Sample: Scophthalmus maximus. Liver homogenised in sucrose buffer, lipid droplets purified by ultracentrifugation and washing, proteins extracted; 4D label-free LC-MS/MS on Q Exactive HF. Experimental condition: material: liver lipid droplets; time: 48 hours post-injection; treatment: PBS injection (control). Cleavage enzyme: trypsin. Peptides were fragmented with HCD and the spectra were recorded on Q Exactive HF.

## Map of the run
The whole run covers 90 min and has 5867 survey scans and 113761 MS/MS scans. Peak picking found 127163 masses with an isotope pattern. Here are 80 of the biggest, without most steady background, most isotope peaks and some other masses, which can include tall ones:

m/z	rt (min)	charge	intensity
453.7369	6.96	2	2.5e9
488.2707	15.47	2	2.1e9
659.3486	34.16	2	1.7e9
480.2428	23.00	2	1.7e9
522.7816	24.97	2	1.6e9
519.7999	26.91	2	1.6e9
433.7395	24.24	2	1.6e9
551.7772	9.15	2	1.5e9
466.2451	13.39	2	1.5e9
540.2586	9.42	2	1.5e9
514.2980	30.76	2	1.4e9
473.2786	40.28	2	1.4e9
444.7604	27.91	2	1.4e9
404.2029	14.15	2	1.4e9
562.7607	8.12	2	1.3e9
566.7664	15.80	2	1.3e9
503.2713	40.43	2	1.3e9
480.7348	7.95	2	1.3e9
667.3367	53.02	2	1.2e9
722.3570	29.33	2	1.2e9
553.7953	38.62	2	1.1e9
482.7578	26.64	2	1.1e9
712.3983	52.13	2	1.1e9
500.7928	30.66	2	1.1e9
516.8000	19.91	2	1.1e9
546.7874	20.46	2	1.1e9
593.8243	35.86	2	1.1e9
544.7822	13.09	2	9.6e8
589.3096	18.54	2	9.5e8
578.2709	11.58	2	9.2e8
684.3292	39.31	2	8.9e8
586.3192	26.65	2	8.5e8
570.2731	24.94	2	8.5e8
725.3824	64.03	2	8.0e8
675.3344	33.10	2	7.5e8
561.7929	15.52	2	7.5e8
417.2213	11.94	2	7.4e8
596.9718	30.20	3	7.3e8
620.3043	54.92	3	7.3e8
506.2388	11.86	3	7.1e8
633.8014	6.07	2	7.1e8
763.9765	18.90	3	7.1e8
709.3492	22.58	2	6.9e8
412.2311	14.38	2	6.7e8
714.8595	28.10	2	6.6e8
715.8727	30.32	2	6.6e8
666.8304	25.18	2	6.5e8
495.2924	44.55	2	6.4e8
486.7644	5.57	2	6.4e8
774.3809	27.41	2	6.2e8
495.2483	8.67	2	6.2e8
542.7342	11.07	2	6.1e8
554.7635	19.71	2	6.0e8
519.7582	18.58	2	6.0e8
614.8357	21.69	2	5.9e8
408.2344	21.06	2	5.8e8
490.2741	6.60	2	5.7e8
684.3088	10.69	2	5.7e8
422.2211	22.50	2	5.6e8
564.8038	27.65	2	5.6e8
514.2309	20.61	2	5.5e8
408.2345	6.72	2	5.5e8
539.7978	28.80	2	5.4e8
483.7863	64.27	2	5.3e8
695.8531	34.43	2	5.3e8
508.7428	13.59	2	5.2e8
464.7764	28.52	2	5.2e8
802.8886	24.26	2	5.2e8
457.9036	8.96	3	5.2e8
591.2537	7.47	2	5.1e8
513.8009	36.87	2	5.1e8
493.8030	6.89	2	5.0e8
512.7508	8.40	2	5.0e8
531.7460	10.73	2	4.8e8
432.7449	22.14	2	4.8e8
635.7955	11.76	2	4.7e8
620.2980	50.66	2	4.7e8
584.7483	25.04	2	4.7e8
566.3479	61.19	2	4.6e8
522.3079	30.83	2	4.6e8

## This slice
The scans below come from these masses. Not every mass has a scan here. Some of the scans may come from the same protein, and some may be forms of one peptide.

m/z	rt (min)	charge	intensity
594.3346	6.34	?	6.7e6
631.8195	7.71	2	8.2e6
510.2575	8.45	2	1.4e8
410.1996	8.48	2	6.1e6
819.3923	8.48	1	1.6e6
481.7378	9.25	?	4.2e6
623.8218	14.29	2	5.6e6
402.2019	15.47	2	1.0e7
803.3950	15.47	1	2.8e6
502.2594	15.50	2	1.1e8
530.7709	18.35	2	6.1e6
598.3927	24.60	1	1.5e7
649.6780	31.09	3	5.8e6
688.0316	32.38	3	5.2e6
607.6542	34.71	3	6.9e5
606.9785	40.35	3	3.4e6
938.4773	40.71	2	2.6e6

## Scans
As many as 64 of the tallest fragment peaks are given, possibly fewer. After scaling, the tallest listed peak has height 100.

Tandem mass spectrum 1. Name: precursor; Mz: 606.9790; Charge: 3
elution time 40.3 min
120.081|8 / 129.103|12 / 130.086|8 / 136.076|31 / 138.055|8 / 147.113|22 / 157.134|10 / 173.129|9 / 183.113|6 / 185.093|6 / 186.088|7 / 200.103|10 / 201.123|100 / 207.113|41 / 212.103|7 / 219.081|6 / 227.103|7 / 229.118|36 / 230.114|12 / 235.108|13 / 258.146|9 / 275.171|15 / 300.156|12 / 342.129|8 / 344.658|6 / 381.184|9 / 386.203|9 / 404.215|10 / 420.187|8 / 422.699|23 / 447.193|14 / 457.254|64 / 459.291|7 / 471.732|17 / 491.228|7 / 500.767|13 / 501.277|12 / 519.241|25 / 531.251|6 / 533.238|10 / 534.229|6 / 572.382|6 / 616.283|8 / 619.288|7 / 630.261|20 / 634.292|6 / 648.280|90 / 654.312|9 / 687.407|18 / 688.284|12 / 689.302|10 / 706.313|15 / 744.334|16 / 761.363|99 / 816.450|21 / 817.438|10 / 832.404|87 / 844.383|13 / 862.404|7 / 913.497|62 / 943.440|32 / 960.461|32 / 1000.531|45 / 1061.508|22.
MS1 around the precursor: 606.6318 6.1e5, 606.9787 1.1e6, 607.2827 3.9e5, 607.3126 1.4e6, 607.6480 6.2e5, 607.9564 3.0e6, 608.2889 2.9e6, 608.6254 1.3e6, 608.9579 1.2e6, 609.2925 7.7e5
Fragment ions:
- 147.113: y1
- 459.291: y4
- 572.382: y5
- 687.407: y6
- 816.450: y7
- 913.497: y8
- 457.254: y8++
- 1000.531: y9
- 500.767: y9++
- 235.108: b2
- 420.187: b4
- 491.228: b5
- 619.288: b6
- 706.313: b7
- 129.103: y1-H2O
- 130.086: y1-NH3
- 689.302: b7-NH3
- 207.113: a2
- 342.129: int. PED
- 654.312: int. PEDIQA
- 136.076: Y immonium
Top candidate: AYGQAQSISPEDIQALK - very strong, 99%
Protein: Apolipoprotein AI (F2P81_017461, A0A2U9B5W9)
Probable second peptide in the scan: DLAM[Oxidation]SNLTQAIEDEQK, 3+, precursor 607.95. Ions: b2 229.118, y2 275.171, b3 300.156, y3 404.215, b4 447.193, y4 519.241, y5 648.280, y6 761.363, y7 832.404, b8 862.404, y8 960.461, y9 1061.508

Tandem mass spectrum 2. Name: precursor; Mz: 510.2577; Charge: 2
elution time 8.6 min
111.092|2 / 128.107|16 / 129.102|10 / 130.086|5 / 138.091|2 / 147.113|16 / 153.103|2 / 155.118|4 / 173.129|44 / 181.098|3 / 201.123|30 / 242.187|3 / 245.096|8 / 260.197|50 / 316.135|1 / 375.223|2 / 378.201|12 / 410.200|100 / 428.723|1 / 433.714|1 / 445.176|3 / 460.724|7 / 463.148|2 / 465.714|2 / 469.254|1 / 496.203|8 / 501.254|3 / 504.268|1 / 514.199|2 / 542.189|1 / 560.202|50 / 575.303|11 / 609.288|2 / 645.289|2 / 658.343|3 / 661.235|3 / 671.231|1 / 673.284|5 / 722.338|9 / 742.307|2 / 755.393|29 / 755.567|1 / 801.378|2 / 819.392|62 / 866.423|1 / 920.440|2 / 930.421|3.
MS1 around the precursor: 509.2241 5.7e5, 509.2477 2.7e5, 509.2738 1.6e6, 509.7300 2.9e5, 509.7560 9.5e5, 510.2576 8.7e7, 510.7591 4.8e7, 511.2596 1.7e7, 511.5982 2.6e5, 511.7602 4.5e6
Fragment ions:
- 147.113: y1
- 260.197: y2
- 375.223: y3
- 504.268: y4
- 575.303: y5
- 722.338: y6
- 819.392: y7
- 410.200: y7++
- 920.440: y8
- 460.724: y8++
- 201.123: b2
- 645.289: b6
- 129.102: y1-H2O
- 130.086: y1-NH3
- 242.187: y2-H2O
- 658.343: y6-CH4SO
- 755.393: y7-CH4SO
- 801.378: y7-H2O
- 378.201: y7-CH4SO++
- 428.723: y8-CH4SO++
- 742.307: b7-H2O
- 173.129: a2
- 501.254: prec-H2O++
- 245.096: int. PM[Oxidation]
- 316.135: int. PM[Oxidation]A
- 445.176: int. PM[Oxidation]AE
- 463.148: int. M[Oxidation]AED
- 560.202: int. PM[Oxidation]AED
- 673.284: int. PM[Oxidation]AEDI
Top candidate: VTPM[Oxidation]AEDIK - very strong, 99%
Protein: Apolipoprotein AI (F2P81_017461, A0A2U9B5W9)

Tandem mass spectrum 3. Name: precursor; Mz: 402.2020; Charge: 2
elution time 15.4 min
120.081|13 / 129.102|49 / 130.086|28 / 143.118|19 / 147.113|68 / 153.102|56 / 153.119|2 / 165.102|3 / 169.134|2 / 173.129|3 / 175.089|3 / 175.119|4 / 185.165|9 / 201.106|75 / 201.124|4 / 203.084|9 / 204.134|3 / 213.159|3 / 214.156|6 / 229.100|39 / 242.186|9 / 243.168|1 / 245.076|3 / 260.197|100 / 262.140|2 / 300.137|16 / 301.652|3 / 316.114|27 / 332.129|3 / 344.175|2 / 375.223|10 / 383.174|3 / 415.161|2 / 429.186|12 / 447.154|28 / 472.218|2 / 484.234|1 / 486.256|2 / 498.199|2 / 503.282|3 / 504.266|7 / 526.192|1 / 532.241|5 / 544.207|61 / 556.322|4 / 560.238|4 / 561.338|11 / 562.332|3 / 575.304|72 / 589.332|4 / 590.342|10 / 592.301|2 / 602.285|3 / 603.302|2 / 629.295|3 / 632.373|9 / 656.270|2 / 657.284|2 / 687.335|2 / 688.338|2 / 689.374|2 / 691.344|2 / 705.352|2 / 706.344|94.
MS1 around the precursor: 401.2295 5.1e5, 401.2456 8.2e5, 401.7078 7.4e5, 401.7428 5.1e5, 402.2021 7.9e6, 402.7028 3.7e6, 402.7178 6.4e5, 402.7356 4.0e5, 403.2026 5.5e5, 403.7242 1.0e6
Against scan 2, the neutral mass is about 216.11 Da lighter. The peaks in common include scan 2's y1, y2, y3, y4 and y5.
Fragment ions:
- 147.113: y1
- 260.197: y2
- 375.223: y3
- 504.266: y4
- 575.304: y5
- 706.344: y6
- 229.100: b2
- 300.137: b3
- 544.207: b5
- 657.284: b6
- 129.102: y1-H2O
- 130.086: y1-NH3
- 242.186: y2-H2O
- 243.168: y2-NH3
- 486.256: y4-H2O
- 688.338: y6-H2O
- 526.192: b5-H2O
- 201.106: a2
- 629.295: a6
- 175.089: int. MA-CO
- 203.084: int. MA
- 245.076: int. ED
- 316.114: int. AED
- 332.129: int. MAE
- 447.154: int. MAED
Top candidate: PMAEDIK - very strong, 99%
Protein: Apolipoprotein AI (F2P81_017461, A0A2U9B5W9)

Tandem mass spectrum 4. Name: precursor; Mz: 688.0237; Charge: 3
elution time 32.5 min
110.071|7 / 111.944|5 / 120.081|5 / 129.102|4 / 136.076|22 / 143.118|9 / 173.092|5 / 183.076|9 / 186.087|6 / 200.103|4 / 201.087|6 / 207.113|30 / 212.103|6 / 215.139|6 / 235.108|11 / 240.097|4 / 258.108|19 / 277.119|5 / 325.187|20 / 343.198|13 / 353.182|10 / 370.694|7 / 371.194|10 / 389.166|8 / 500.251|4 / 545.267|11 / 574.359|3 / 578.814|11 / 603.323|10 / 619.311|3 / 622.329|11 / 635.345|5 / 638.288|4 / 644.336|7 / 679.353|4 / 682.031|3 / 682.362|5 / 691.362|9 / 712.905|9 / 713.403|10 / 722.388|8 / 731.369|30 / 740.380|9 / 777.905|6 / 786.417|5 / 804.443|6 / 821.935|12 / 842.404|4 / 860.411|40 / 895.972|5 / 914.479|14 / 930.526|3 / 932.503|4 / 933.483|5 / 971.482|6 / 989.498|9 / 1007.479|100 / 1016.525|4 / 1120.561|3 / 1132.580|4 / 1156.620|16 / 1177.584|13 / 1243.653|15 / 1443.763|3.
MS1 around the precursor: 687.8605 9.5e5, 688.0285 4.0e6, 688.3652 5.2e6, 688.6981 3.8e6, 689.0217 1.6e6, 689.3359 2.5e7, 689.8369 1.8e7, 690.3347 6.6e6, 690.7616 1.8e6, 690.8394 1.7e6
Relative to scan 1, this peptide measures about 243.13 Da heavier. Recurring here: scan 1's b2. Shifted by that mass, divided by the ion's charge: scan 1's y6 to 930.526 (y8 here), y8 to 1156.620 (y10 here), y8++ to 578.814 (y10++ here), y9 to 1243.653 (y11 here), y9++ to 622.329 (y11++ here).
Fragment ions:
- 574.359: y5
- 930.526: y8
- 1156.620: y10
- 578.814: y10++
- 1243.653: y11
- 622.329: y11++
- 1443.763: y13
- 722.388: y13++
- 786.417: y14++
- 821.935: y15++
- 914.479: y17++
- 235.108: b2
- 129.102: y1-H2O
- 343.198: y6-NH3++
- 777.905: y14-NH3++
- 207.113: a2
- 136.076: Y immonium
Top candidate: AYGQAQSISPEDIQALKDK - strong, 90%
Protein: Apolipoprotein AI (F2P81_017461, A0A2U9B5W9)
Probable second peptide in the scan: GTLGDGHPVVIYLHGNVGTR, 3+, precursor 688.03. Ions: y6 603.323, b7 638.288, y7 740.380, b10 933.483, y9 1016.525

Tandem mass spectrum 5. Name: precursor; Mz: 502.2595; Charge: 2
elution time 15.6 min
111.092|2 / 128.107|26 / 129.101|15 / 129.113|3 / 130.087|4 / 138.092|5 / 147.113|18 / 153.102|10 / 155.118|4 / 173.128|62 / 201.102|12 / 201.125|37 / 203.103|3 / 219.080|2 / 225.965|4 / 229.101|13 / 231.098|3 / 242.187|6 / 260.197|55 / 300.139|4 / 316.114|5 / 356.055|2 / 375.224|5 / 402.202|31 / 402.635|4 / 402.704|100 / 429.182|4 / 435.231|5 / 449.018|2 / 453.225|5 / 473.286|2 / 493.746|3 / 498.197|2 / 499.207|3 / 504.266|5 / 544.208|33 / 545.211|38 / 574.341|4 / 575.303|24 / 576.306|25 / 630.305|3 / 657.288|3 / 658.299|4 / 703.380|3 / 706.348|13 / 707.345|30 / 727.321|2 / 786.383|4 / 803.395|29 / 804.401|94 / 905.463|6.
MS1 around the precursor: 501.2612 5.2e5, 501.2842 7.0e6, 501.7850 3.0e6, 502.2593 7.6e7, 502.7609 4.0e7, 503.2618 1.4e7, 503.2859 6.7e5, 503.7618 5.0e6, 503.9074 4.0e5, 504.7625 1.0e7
Relative to scan 2, the neutral mass is about 16.00 Da lighter. The peaks in common include scan 2's b2, y1, y2, y3, y4 and y5. Shifted by that mass, divided by the ion's charge: that scan's y6 to 706.348, y7 to 803.395, y7++ to 402.202.
Fragment ions:
- 147.113: y1
- 260.197: y2
- 375.224: y3
- 504.266: y4
- 575.303: y5
- 706.348: y6
- 803.395: y7
- 402.202: y7++
- 201.125: b2
- 129.101: y1-H2O
- 130.087: y1-NH3
- 242.187: y2-H2O
- 173.128: a2
- 493.746: prec-NH3++
- 300.139: int. PMA
- 316.114: int. AED
- 429.182: int. PMAE
- 544.208: int. PMAED
- 657.288: int. PMAEDI
Top candidate: VTPMAEDIK - very strong, 99%
Protein: Apolipoprotein AI (F2P81_017461, A0A2U9B5W9)

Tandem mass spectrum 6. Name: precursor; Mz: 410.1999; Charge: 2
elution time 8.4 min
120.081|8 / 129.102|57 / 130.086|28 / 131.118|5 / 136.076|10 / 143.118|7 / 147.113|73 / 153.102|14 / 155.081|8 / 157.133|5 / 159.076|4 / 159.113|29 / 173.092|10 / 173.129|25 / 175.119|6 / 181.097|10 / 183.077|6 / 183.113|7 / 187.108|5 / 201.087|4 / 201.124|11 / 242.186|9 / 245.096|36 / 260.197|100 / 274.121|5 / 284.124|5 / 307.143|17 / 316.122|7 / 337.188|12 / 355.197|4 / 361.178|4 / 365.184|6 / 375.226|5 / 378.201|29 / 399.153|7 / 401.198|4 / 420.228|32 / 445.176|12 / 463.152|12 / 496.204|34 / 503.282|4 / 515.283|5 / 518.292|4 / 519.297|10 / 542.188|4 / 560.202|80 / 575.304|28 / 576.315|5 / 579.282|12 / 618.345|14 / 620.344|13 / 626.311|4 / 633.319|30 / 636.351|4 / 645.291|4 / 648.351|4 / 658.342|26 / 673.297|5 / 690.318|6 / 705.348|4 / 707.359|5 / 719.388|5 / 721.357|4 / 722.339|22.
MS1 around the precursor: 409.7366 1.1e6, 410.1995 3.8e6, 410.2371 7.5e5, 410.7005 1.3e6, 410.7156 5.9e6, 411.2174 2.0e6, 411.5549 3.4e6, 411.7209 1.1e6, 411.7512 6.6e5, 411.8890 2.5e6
Compared with scan 3, this peptide measures about 16.00 Da heavier. Recurring here: that scan's y1, y2, y3 and y5. Shifted by that mass: that scan's b2 to 245.096, b5 to 560.202, y6 to 722.339.
Fragment ions:
- 147.113: y1
- 260.197: y2
- 375.226: y3
- 575.304: y5
- 722.339: y6
- 245.096: b2
- 445.176: b4
- 560.202: b5
- 129.102: y1-H2O
- 130.086: y1-NH3
- 242.186: y2-H2O
- 658.342: y6-CH4SO
- 181.097: b2-CH4SO
- 496.204: b5-CH4SO
- 542.188: b5-H2O
- 378.201: prec-CH4SO++
- 401.198: prec-H2O++
- 173.092: int. AE-CO
- 183.077: int. AE-H2O
- 201.087: int. AE
- 463.152: int. M[Oxidation]AED
Top candidate: PM[Oxidation]AEDIK - very strong, 98%
Protein: Apolipoprotein AI (F2P81_017461, A0A2U9B5W9)

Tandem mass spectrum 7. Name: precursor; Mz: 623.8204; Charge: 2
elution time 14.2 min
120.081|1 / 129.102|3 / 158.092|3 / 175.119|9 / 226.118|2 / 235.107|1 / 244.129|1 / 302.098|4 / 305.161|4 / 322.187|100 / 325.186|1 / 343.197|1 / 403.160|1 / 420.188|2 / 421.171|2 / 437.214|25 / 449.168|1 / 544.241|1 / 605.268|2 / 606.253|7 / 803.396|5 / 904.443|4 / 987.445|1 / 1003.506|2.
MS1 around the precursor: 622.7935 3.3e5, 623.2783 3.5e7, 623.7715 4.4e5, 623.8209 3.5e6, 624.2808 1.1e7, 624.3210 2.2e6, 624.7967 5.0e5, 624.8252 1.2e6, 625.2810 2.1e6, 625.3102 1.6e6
Fragment ions:
- 803.396: y7
- 904.443: y8
- 1003.506: y9
- 244.129: b2
- 343.197: b3
- 987.445: b9
- 129.102: y1-H2O
- 226.118: b2-H2O
- 325.186: b3-H2O
Top candidate: DKVTPMAEDIK - strong, 90%
Protein: Apolipoprotein AI (F2P81_017461, A0A2U9B5W9)

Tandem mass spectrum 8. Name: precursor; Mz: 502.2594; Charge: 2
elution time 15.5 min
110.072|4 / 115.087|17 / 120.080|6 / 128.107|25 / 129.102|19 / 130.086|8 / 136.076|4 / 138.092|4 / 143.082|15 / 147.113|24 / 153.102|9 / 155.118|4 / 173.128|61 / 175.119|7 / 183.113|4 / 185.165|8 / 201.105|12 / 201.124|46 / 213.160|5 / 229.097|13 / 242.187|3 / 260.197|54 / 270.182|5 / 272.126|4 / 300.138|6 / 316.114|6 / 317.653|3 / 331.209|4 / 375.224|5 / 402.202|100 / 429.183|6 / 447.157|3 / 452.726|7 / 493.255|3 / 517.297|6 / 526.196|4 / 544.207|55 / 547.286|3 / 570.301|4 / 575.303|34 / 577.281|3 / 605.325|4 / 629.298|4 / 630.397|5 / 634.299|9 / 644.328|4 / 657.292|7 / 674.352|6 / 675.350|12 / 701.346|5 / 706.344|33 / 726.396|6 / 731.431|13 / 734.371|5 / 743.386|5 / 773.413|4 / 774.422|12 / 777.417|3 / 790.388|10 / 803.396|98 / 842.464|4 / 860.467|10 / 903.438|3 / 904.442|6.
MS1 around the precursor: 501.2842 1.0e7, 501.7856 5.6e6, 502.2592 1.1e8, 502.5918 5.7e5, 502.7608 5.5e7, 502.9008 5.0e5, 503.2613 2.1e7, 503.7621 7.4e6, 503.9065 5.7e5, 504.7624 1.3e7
Same precursor as scan 5 and at about the same time. Recurring here: that scan's b2, y1, y2, y3, y5, y6, y7 and y7++.
Fragment ions:
- 147.113: y1
- 260.197: y2
- 375.224: y3
- 575.303: y5
- 706.344: y6
- 803.396: y7
- 402.202: y7++
- 904.442: y8
- 452.726: y8++
- 201.124: b2
- 629.298: b6
- 129.102: y1-H2O
- 130.086: y1-NH3
- 242.187: y2-H2O
- 183.113: b2-H2O
- 173.128: a2
- 270.182: a3
- 493.255: prec-H2O++
- 300.138: int. PMA
- 316.114: int. AED
- 429.183: int. PMAE
- 447.157: int. MAED
- 544.207: int. PMAED
- 657.292: int. PMAEDI
Top candidate: VTPMAEDIK - very strong, 99%
Protein: Apolipoprotein AI (F2P81_017461, A0A2U9B5W9)

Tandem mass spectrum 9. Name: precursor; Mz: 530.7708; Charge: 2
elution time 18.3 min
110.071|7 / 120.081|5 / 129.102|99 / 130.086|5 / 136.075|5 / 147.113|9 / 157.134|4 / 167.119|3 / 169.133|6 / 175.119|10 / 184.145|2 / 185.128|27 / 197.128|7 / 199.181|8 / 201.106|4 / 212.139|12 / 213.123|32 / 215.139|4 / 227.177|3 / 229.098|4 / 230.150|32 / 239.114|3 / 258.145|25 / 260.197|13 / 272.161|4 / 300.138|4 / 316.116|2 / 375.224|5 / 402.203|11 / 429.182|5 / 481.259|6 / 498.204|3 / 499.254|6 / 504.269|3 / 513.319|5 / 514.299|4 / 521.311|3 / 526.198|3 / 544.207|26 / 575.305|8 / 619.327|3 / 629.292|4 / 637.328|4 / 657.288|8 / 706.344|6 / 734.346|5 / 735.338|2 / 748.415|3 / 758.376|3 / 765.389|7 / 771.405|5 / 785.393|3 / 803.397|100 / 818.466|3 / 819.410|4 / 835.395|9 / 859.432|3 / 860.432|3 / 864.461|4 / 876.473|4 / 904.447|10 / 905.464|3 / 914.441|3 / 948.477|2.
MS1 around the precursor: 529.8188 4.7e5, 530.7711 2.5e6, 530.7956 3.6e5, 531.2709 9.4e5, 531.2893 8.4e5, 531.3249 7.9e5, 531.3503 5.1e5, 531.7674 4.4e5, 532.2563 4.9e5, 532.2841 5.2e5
Against scan 5, the neutral mass is about 57.02 Da heavier. Shared peaks include scan 5's y1, y2, y3, y4, y5, y6, y7 and y7++. Moved by the same mass: that scan's b2 to 258.145.
Fragment ions:
- 147.113: y1
- 260.197: y2
- 375.224: y3
- 504.269: y4
- 575.305: y5
- 706.344: y6
- 803.397: y7
- 402.203: y7++
- 904.447: y8
- 258.145: b2
- 130.086: y1-NH3
- 785.393: y7-H2O
- 129.102: a1
- 230.150: a2
- 300.138: int. PMA
- 316.116: int. AED
- 429.182: int. PMAE
- 544.207: int. PMAED
- 657.288: int. PMAEDI
Top candidate: [Carbamidomethyl]-VTPMAEDIK - strong, 85%
Protein: Apolipoprotein AI (F2P81_017461, A0A2U9B5W9)

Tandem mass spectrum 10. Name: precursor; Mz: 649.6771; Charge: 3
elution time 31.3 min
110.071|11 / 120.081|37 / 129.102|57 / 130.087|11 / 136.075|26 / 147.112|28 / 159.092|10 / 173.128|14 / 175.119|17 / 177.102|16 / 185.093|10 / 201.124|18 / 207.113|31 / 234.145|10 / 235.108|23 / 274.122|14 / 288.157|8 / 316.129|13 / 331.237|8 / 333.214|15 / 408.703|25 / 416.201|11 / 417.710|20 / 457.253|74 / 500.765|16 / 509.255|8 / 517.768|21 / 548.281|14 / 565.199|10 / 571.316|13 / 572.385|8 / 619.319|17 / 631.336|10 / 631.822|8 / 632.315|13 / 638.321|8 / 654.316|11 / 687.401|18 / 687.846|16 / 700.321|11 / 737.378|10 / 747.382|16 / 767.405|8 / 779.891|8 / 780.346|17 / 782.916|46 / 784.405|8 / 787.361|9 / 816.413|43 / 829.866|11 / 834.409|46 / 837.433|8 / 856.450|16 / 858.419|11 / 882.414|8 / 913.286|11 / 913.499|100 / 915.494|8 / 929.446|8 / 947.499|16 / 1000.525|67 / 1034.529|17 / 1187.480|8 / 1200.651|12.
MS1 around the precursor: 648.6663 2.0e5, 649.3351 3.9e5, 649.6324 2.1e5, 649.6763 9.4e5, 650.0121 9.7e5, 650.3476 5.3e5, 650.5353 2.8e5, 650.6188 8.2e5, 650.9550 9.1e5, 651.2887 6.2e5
Against scan 1, this peptide measures about 128.09 Da heavier. Shared peaks include scan 1's y1, y5, y6, y8, y8++, y9 and y9++. Shifted by that mass: scan 1's b4 to 548.281 (b5 here), b5 to 619.319 (b6 here), b6 to 747.382 (b7 here), b7 to 834.409 (b8 here).
Fragment ions:
- 147.112: y1
- 331.237: y3
- 572.385: y5
- 687.401: y6
- 913.499: y8
- 457.253: y8++
- 1000.525: y9
- 500.765: y9++
- 1200.651: y11
- 548.281: b5
- 619.319: b6
- 747.382: b7
- 834.409: b8
- 417.710: b8++
- 947.499: b9
- 1034.529: b10
- 517.768: b10++
- 129.102: y1-H2O
- 130.087: y1-NH3
- 784.405: y15-NH3++
- 816.413: b8-H2O
- 408.703: b8-H2O++
- 509.255: b10-NH3++
- 173.128: int. SI-CO
- 185.093: int. SP
- 201.124: int. SI
- 207.113: int. AY-CO
- 235.108: int. AY
- 288.157: int. SIS
- 136.075: Y immonium
Top candidate: KAYGQAQSISPEDIQALK - very strong, 99%
Protein: Apolipoprotein AI (F2P81_017461, A0A2U9B5W9)

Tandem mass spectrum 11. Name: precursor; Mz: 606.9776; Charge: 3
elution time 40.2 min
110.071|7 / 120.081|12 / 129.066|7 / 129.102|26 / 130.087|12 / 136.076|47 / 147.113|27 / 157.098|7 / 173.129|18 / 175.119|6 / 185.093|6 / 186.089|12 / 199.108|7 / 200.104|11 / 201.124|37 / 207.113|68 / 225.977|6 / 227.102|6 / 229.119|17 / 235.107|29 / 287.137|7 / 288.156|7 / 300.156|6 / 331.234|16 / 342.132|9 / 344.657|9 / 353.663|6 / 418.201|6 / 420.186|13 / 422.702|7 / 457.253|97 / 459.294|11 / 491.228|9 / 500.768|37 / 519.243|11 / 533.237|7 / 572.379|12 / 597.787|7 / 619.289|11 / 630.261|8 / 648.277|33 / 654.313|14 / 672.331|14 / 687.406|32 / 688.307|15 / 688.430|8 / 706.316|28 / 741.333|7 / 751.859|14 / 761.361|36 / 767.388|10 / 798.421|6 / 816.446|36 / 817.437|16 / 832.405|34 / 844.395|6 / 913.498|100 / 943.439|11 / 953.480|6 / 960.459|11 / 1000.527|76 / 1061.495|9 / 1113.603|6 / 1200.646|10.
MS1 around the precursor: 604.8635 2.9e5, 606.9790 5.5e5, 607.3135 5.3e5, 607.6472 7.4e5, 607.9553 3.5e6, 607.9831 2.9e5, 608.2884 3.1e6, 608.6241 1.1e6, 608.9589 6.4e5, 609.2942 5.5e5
Same precursor as scan 1 and at about the same time. Shared peaks include scan 1's y4, y5, y6, y7, y8, y8++, y9 and y9++.
Fragment ions:
- 147.113: y1
- 331.234: y3
- 459.294: y4
- 572.379: y5
- 687.406: y6
- 816.446: y7
- 913.498: y8
- 457.253: y8++
- 1000.527: y9
- 500.768: y9++
- 1113.603: y10
- 1200.646: y11
- 235.107: b2
- 420.186: b4
- 491.228: b5
- 619.289: b6
- 706.316: b7
- 129.102: y1-H2O
- 130.087: y1-NH3
- 688.307: b7-H2O
- 207.113: a2
- 157.098: int. SP-CO
- 173.129: int. SI-CO
- 185.093: int. SP
- 186.089: int. GQ
- 199.108: int. PE-CO
- 200.104: int. QA
- 201.124: int. SI
- 227.102: int. PE
- 287.137: int. AQS
- 288.156: int. SIS
- 342.132: int. PED
- 654.313: int. PEDIQA
- 136.076: Y immonium
Top candidate: AYGQAQSISPEDIQALK - very strong, 99%
Protein: Apolipoprotein AI (F2P81_017461, A0A2U9B5W9)
Probable second peptide in the scan: DLAM[Oxidation]SNLTQAIEDEQK, 3+, precursor 607.95. Ions: b2 229.119, b3 300.156, y4 519.243, y7 832.405, y8 960.459, b10 1061.495

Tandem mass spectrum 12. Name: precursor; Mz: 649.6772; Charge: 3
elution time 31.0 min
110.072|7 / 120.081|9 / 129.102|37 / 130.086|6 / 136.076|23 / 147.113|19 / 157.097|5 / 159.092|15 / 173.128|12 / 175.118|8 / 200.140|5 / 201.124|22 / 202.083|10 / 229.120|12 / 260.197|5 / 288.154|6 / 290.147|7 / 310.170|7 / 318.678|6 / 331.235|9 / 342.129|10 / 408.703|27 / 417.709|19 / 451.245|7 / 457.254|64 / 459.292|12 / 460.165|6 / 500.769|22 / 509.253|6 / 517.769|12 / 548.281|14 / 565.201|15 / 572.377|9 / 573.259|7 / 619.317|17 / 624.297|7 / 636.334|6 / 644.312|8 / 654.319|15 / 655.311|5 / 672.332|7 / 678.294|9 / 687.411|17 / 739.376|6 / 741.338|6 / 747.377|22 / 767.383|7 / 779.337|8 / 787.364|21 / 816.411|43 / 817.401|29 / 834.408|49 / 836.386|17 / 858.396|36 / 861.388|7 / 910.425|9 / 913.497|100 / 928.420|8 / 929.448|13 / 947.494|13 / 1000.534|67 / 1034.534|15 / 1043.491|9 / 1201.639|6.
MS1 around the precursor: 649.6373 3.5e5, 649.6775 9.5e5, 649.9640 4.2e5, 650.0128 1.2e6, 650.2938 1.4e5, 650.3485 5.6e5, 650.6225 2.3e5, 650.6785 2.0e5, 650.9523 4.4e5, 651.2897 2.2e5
Same precursor as scan 10 and at about the same time. Recurring here: scan 10's y1, y3, y5, y6, y8, y8++, y9 and y9++.
Fragment ions:
- 147.113: y1
- 260.197: y2
- 331.235: y3
- 459.292: y4
- 572.377: y5
- 687.411: y6
- 913.497: y8
- 457.254: y8++
- 1000.534: y9
- 500.769: y9++
- 200.140: b2
- 548.281: b5
- 619.317: b6
- 747.377: b7
- 834.408: b8
- 417.709: b8++
- 947.494: b9
- 1034.534: b10
- 517.769: b10++
- 129.102: y1-H2O
- 130.086: y1-NH3
- 816.411: b8-H2O
- 408.703: b8-H2O++
- 509.253: b10-NH3++
- 173.128: int. SI-CO
- 201.124: int. SI
- 229.120: int. DI
- 288.154: int. SIS
- 342.129: int. PED
- 136.076: Y immonium
Top candidate: KAYGQAQSISPEDIQALK - very strong, 99%
Protein: Apolipoprotein AI (F2P81_017461, A0A2U9B5W9)
Probable second peptide in the scan: SNEEILAM[Oxidation]NAAYQDAYK, 3+, precursor 649.63. Ions: b2 202.083, b4 460.165, y5 624.297, y6 787.364, y7 858.396

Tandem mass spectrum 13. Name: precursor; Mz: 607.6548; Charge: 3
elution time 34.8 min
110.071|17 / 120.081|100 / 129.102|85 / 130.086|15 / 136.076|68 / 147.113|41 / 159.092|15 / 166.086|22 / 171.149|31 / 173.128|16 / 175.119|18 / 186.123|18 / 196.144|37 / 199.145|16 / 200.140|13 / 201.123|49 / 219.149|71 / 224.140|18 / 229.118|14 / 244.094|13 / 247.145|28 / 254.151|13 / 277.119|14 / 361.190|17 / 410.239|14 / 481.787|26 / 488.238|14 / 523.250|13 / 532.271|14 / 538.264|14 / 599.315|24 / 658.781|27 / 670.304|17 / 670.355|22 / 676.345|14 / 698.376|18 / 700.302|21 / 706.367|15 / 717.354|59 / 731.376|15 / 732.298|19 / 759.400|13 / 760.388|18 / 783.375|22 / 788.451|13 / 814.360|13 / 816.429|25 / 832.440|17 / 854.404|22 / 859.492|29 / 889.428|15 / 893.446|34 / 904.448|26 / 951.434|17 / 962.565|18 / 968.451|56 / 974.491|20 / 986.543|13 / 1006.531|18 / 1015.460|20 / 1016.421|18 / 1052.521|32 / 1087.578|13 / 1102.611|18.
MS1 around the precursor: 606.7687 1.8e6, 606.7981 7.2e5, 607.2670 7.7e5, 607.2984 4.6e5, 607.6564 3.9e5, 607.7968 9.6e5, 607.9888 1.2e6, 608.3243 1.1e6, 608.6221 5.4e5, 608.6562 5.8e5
Fragment ions:
- 147.113: y1
- 1052.521: y8
- 706.367: y11++
- 410.239: b4
- 670.355: b6
- 717.354: b12++
- 129.102: y1-H2O
- 130.086: y1-NH3
- 224.140: b2-H2O
- 136.076: Y immonium
Top candidate: QIVS[Dehydrated]PYVDEYKEQLK - very weak, 25%
Protein: Apolipoprotein AI (F2P81_017461, A0A2U9B5W9), if the peptide is right

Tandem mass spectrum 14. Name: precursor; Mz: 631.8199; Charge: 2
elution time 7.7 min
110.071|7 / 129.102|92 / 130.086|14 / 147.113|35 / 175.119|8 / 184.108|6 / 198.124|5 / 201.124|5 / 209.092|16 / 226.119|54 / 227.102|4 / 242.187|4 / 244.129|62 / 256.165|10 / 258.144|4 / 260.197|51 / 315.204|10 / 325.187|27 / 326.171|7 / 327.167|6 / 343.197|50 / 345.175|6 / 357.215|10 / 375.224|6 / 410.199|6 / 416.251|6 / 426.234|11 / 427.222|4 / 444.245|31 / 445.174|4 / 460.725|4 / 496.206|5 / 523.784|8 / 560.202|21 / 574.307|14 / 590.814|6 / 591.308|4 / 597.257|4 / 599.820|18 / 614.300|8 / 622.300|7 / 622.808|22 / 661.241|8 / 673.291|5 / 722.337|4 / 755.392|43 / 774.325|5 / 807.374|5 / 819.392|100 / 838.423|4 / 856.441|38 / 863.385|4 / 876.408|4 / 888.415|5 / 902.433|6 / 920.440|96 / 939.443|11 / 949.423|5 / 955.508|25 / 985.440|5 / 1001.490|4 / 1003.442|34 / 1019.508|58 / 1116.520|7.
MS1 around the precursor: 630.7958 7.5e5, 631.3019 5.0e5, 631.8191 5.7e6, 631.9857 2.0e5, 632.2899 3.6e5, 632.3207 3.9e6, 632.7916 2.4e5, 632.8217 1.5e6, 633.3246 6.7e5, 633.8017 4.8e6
Compared with scan 7, this peptide measures about 16.00 Da heavier. Recurring here: scan 7's b2 and b3. Moved by the same mass: scan 7's b9 to 1003.442, y7 to 819.392, y8 to 920.440, y9 to 1019.508.
Fragment ions:
- 147.113: y1
- 260.197: y2
- 375.224: y3
- 722.337: y6
- 819.392: y7
- 410.199: y7++
- 920.440: y8
- 460.725: y8++
- 1019.508: y9
- 574.307: y10++
- 244.129: b2
- 343.197: b3
- 444.245: b4
- 888.415: b8
- 1003.442: b9
- 1116.520: b10
- 129.102: y1-H2O
- 130.086: y1-NH3
- 242.187: y2-H2O
- 357.215: y3-H2O
- 755.392: y7-CH4SO
- 856.441: y8-CH4SO
- 902.433: y8-H2O
- 955.508: y9-CH4SO
- 1001.490: y9-H2O
- 226.119: b2-H2O
- 227.102: b2-NH3
- 325.187: b3-H2O
- 326.171: b3-NH3
- 426.234: b4-H2O
- 427.222: b4-NH3
- 939.443: b9-CH4SO
- 315.204: a3
- 416.251: a4
- 599.820: prec-CH4SO++
- 622.808: prec-H2O++
- 201.124: int. VT
- 445.174: int. PM[Oxidation]AE
- 560.202: int. PM[Oxidation]AED
- 673.291: int. PM[Oxidation]AEDI
Top candidate: DKVTPM[Oxidation]AEDIK - very strong, 99%
Protein: Apolipoprotein AI (F2P81_017461, A0A2U9B5W9)

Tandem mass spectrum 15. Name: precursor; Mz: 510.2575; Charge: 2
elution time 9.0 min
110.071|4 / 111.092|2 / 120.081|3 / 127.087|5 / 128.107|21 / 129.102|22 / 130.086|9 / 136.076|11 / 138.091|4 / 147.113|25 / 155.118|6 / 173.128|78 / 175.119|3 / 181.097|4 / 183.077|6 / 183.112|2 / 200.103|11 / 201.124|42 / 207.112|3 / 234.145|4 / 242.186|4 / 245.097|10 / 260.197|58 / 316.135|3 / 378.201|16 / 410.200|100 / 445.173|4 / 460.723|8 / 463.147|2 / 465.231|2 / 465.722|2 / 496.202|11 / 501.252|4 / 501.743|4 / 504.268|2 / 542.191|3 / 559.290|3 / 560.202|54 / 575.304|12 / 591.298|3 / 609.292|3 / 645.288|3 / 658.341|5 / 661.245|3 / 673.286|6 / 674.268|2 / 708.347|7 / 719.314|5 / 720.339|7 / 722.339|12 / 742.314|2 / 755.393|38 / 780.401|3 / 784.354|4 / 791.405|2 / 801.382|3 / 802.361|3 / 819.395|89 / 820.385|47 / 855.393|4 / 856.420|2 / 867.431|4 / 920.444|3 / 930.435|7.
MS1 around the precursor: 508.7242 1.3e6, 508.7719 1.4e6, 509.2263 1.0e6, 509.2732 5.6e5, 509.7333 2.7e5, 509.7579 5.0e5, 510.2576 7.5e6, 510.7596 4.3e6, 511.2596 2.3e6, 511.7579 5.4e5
Same precursor as scan 2 and at about the same time. Shared peaks include that scan's y2, y4, y5, y6, y7, y7++, y8 and y8++.
Fragment ions:
- 147.113: y1
- 260.197: y2
- 504.268: y4
- 575.304: y5
- 722.339: y6
- 819.395: y7
- 410.200: y7++
- 920.444: y8
- 460.723: y8++
- 201.124: b2
- 645.288: b6
- 129.102: y1-H2O
- 130.086: y1-NH3
- 242.186: y2-H2O
- 658.341: y6-CH4SO
- 755.393: y7-CH4SO
- 801.382: y7-H2O
- 802.361: y7-NH3
- 378.201: y7-CH4SO++
- 183.112: b2-H2O
- 742.314: b7-H2O
- 855.393: b8-H2O
- 173.128: a2
- 501.252: prec-H2O++
- 501.743: prec-NH3++
- 245.097: int. PM[Oxidation]
- 316.135: int. PM[Oxidation]A
- 445.173: int. PM[Oxidation]AE
- 463.147: int. M[Oxidation]AED
- 560.202: int. PM[Oxidation]AED
- 673.286: int. PM[Oxidation]AEDI
Top candidate: VTPM[Oxidation]AEDIK - very strong, 99%
Protein: Apolipoprotein AI (F2P81_017461, A0A2U9B5W9)

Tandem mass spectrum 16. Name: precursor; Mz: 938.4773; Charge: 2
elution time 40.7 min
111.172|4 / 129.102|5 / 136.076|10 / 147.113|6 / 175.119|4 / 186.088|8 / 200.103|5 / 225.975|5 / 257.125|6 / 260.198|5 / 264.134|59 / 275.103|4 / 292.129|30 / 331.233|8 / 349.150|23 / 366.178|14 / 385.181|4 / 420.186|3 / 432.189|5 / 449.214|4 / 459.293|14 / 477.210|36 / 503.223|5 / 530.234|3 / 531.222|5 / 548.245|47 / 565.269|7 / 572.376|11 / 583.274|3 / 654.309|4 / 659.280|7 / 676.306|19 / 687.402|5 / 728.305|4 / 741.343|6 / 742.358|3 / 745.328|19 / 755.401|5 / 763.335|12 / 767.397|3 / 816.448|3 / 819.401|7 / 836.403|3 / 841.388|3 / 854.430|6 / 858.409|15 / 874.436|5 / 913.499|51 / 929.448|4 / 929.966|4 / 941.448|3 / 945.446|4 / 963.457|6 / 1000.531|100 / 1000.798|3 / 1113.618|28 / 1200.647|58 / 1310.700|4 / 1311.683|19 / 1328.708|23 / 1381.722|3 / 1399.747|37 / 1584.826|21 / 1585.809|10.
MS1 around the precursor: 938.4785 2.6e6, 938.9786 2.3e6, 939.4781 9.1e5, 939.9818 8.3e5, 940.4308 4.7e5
Relative to scan 1, this peptide measures about 57.02 Da heavier. Recurring here: that scan's y1, y4, y5, y6, y7, y8 and y9. Moved by the same mass: scan 1's b2 to 292.129, b4 to 477.210, b5 to 548.245, b6 to 676.306, b7 to 763.335.
Fragment ions:
- 147.113: y1
- 260.198: y2
- 331.233: y3
- 459.293: y4
- 572.376: y5
- 687.402: y6
- 816.448: y7
- 913.499: y8
- 1000.531: y9
- 1113.618: y10
- 1200.647: y11
- 1328.708: y12
- 1399.747: y13
- 1584.826: y15
- 292.129: b2
- 349.150: b3
- 477.210: b4
- 548.245: b5
- 676.306: b6
- 763.335: b7
- 963.457: b9
- 129.102: y1-H2O
- 1310.700: y12-H2O
- 1311.683: y12-NH3
- 1381.722: y13-H2O
- 755.401: y14-H2O++
- 530.234: b5-H2O
- 531.222: b5-NH3
- 659.280: b6-NH3
- 745.328: b7-H2O
- 858.409: b8-H2O
- 945.446: b9-H2O
- 264.134: a2
- 449.214: a4
- 929.966: prec-NH3++
- 186.088: int. GQ
- 200.103: int. QA
- 257.125: int. GQA
- 385.181: int. GQAQ
- 420.186: int. YGQA
- 583.274: int. PEDIQ
- 654.309: int. PEDIQA
- 136.076: Y immonium
Top candidate: [Carbamidomethyl]-AYGQAQSISPEDIQALK - weak, 55%
Protein: Apolipoprotein AI (F2P81_017461, A0A2U9B5W9), if the peptide is right

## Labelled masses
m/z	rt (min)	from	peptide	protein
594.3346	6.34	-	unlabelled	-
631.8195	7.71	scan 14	DKVTPM[Oxidation]AEDIK	Apolipoprotein AI (A0A2U9B5W9)
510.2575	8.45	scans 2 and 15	VTPM[Oxidation]AEDIK	Apolipoprotein AI (A0A2U9B5W9)
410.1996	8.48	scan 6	PM[Oxidation]AEDIK	Apolipoprotein AI (A0A2U9B5W9)
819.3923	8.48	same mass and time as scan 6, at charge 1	PM[Oxidation]AEDIK	Apolipoprotein AI (A0A2U9B5W9)
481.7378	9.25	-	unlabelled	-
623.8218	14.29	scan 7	DKVTPMAEDIK	Apolipoprotein AI (A0A2U9B5W9)
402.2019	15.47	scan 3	PMAEDIK	Apolipoprotein AI (A0A2U9B5W9)
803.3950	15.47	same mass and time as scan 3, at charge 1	PMAEDIK	Apolipoprotein AI (A0A2U9B5W9)
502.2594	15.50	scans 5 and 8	VTPMAEDIK	Apolipoprotein AI (A0A2U9B5W9)
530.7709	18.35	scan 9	[Carbamidomethyl]-VTPMAEDIK	Apolipoprotein AI (A0A2U9B5W9)
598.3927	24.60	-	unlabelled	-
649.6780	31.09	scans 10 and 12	KAYGQAQSISPEDIQALK	Apolipoprotein AI (A0A2U9B5W9)
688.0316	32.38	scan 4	AYGQAQSISPEDIQALKDK	Apolipoprotein AI (A0A2U9B5W9)
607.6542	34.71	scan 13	QIVS[Dehydrated]PYVDEYKEQLK (only a guess)	Apolipoprotein AI (A0A2U9B5W9), if the peptide is right
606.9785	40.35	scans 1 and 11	AYGQAQSISPEDIQALK	Apolipoprotein AI (A0A2U9B5W9)
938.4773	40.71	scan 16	[Carbamidomethyl]-AYGQAQSISPEDIQALK (uncertain)	Apolipoprotein AI (A0A2U9B5W9), if the peptide is right

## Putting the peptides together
- Scans 1, 2, 3, 4, 5, 6, 7, 8, 9, 10, 11, 12, 14 and 15: 6 peptides of Apolipoprotein AI (F2P81_017461, A0A2U9B5W9). These scans cover residues 218-246 of its 263 residues. Scans 13 and 16 may belong here too.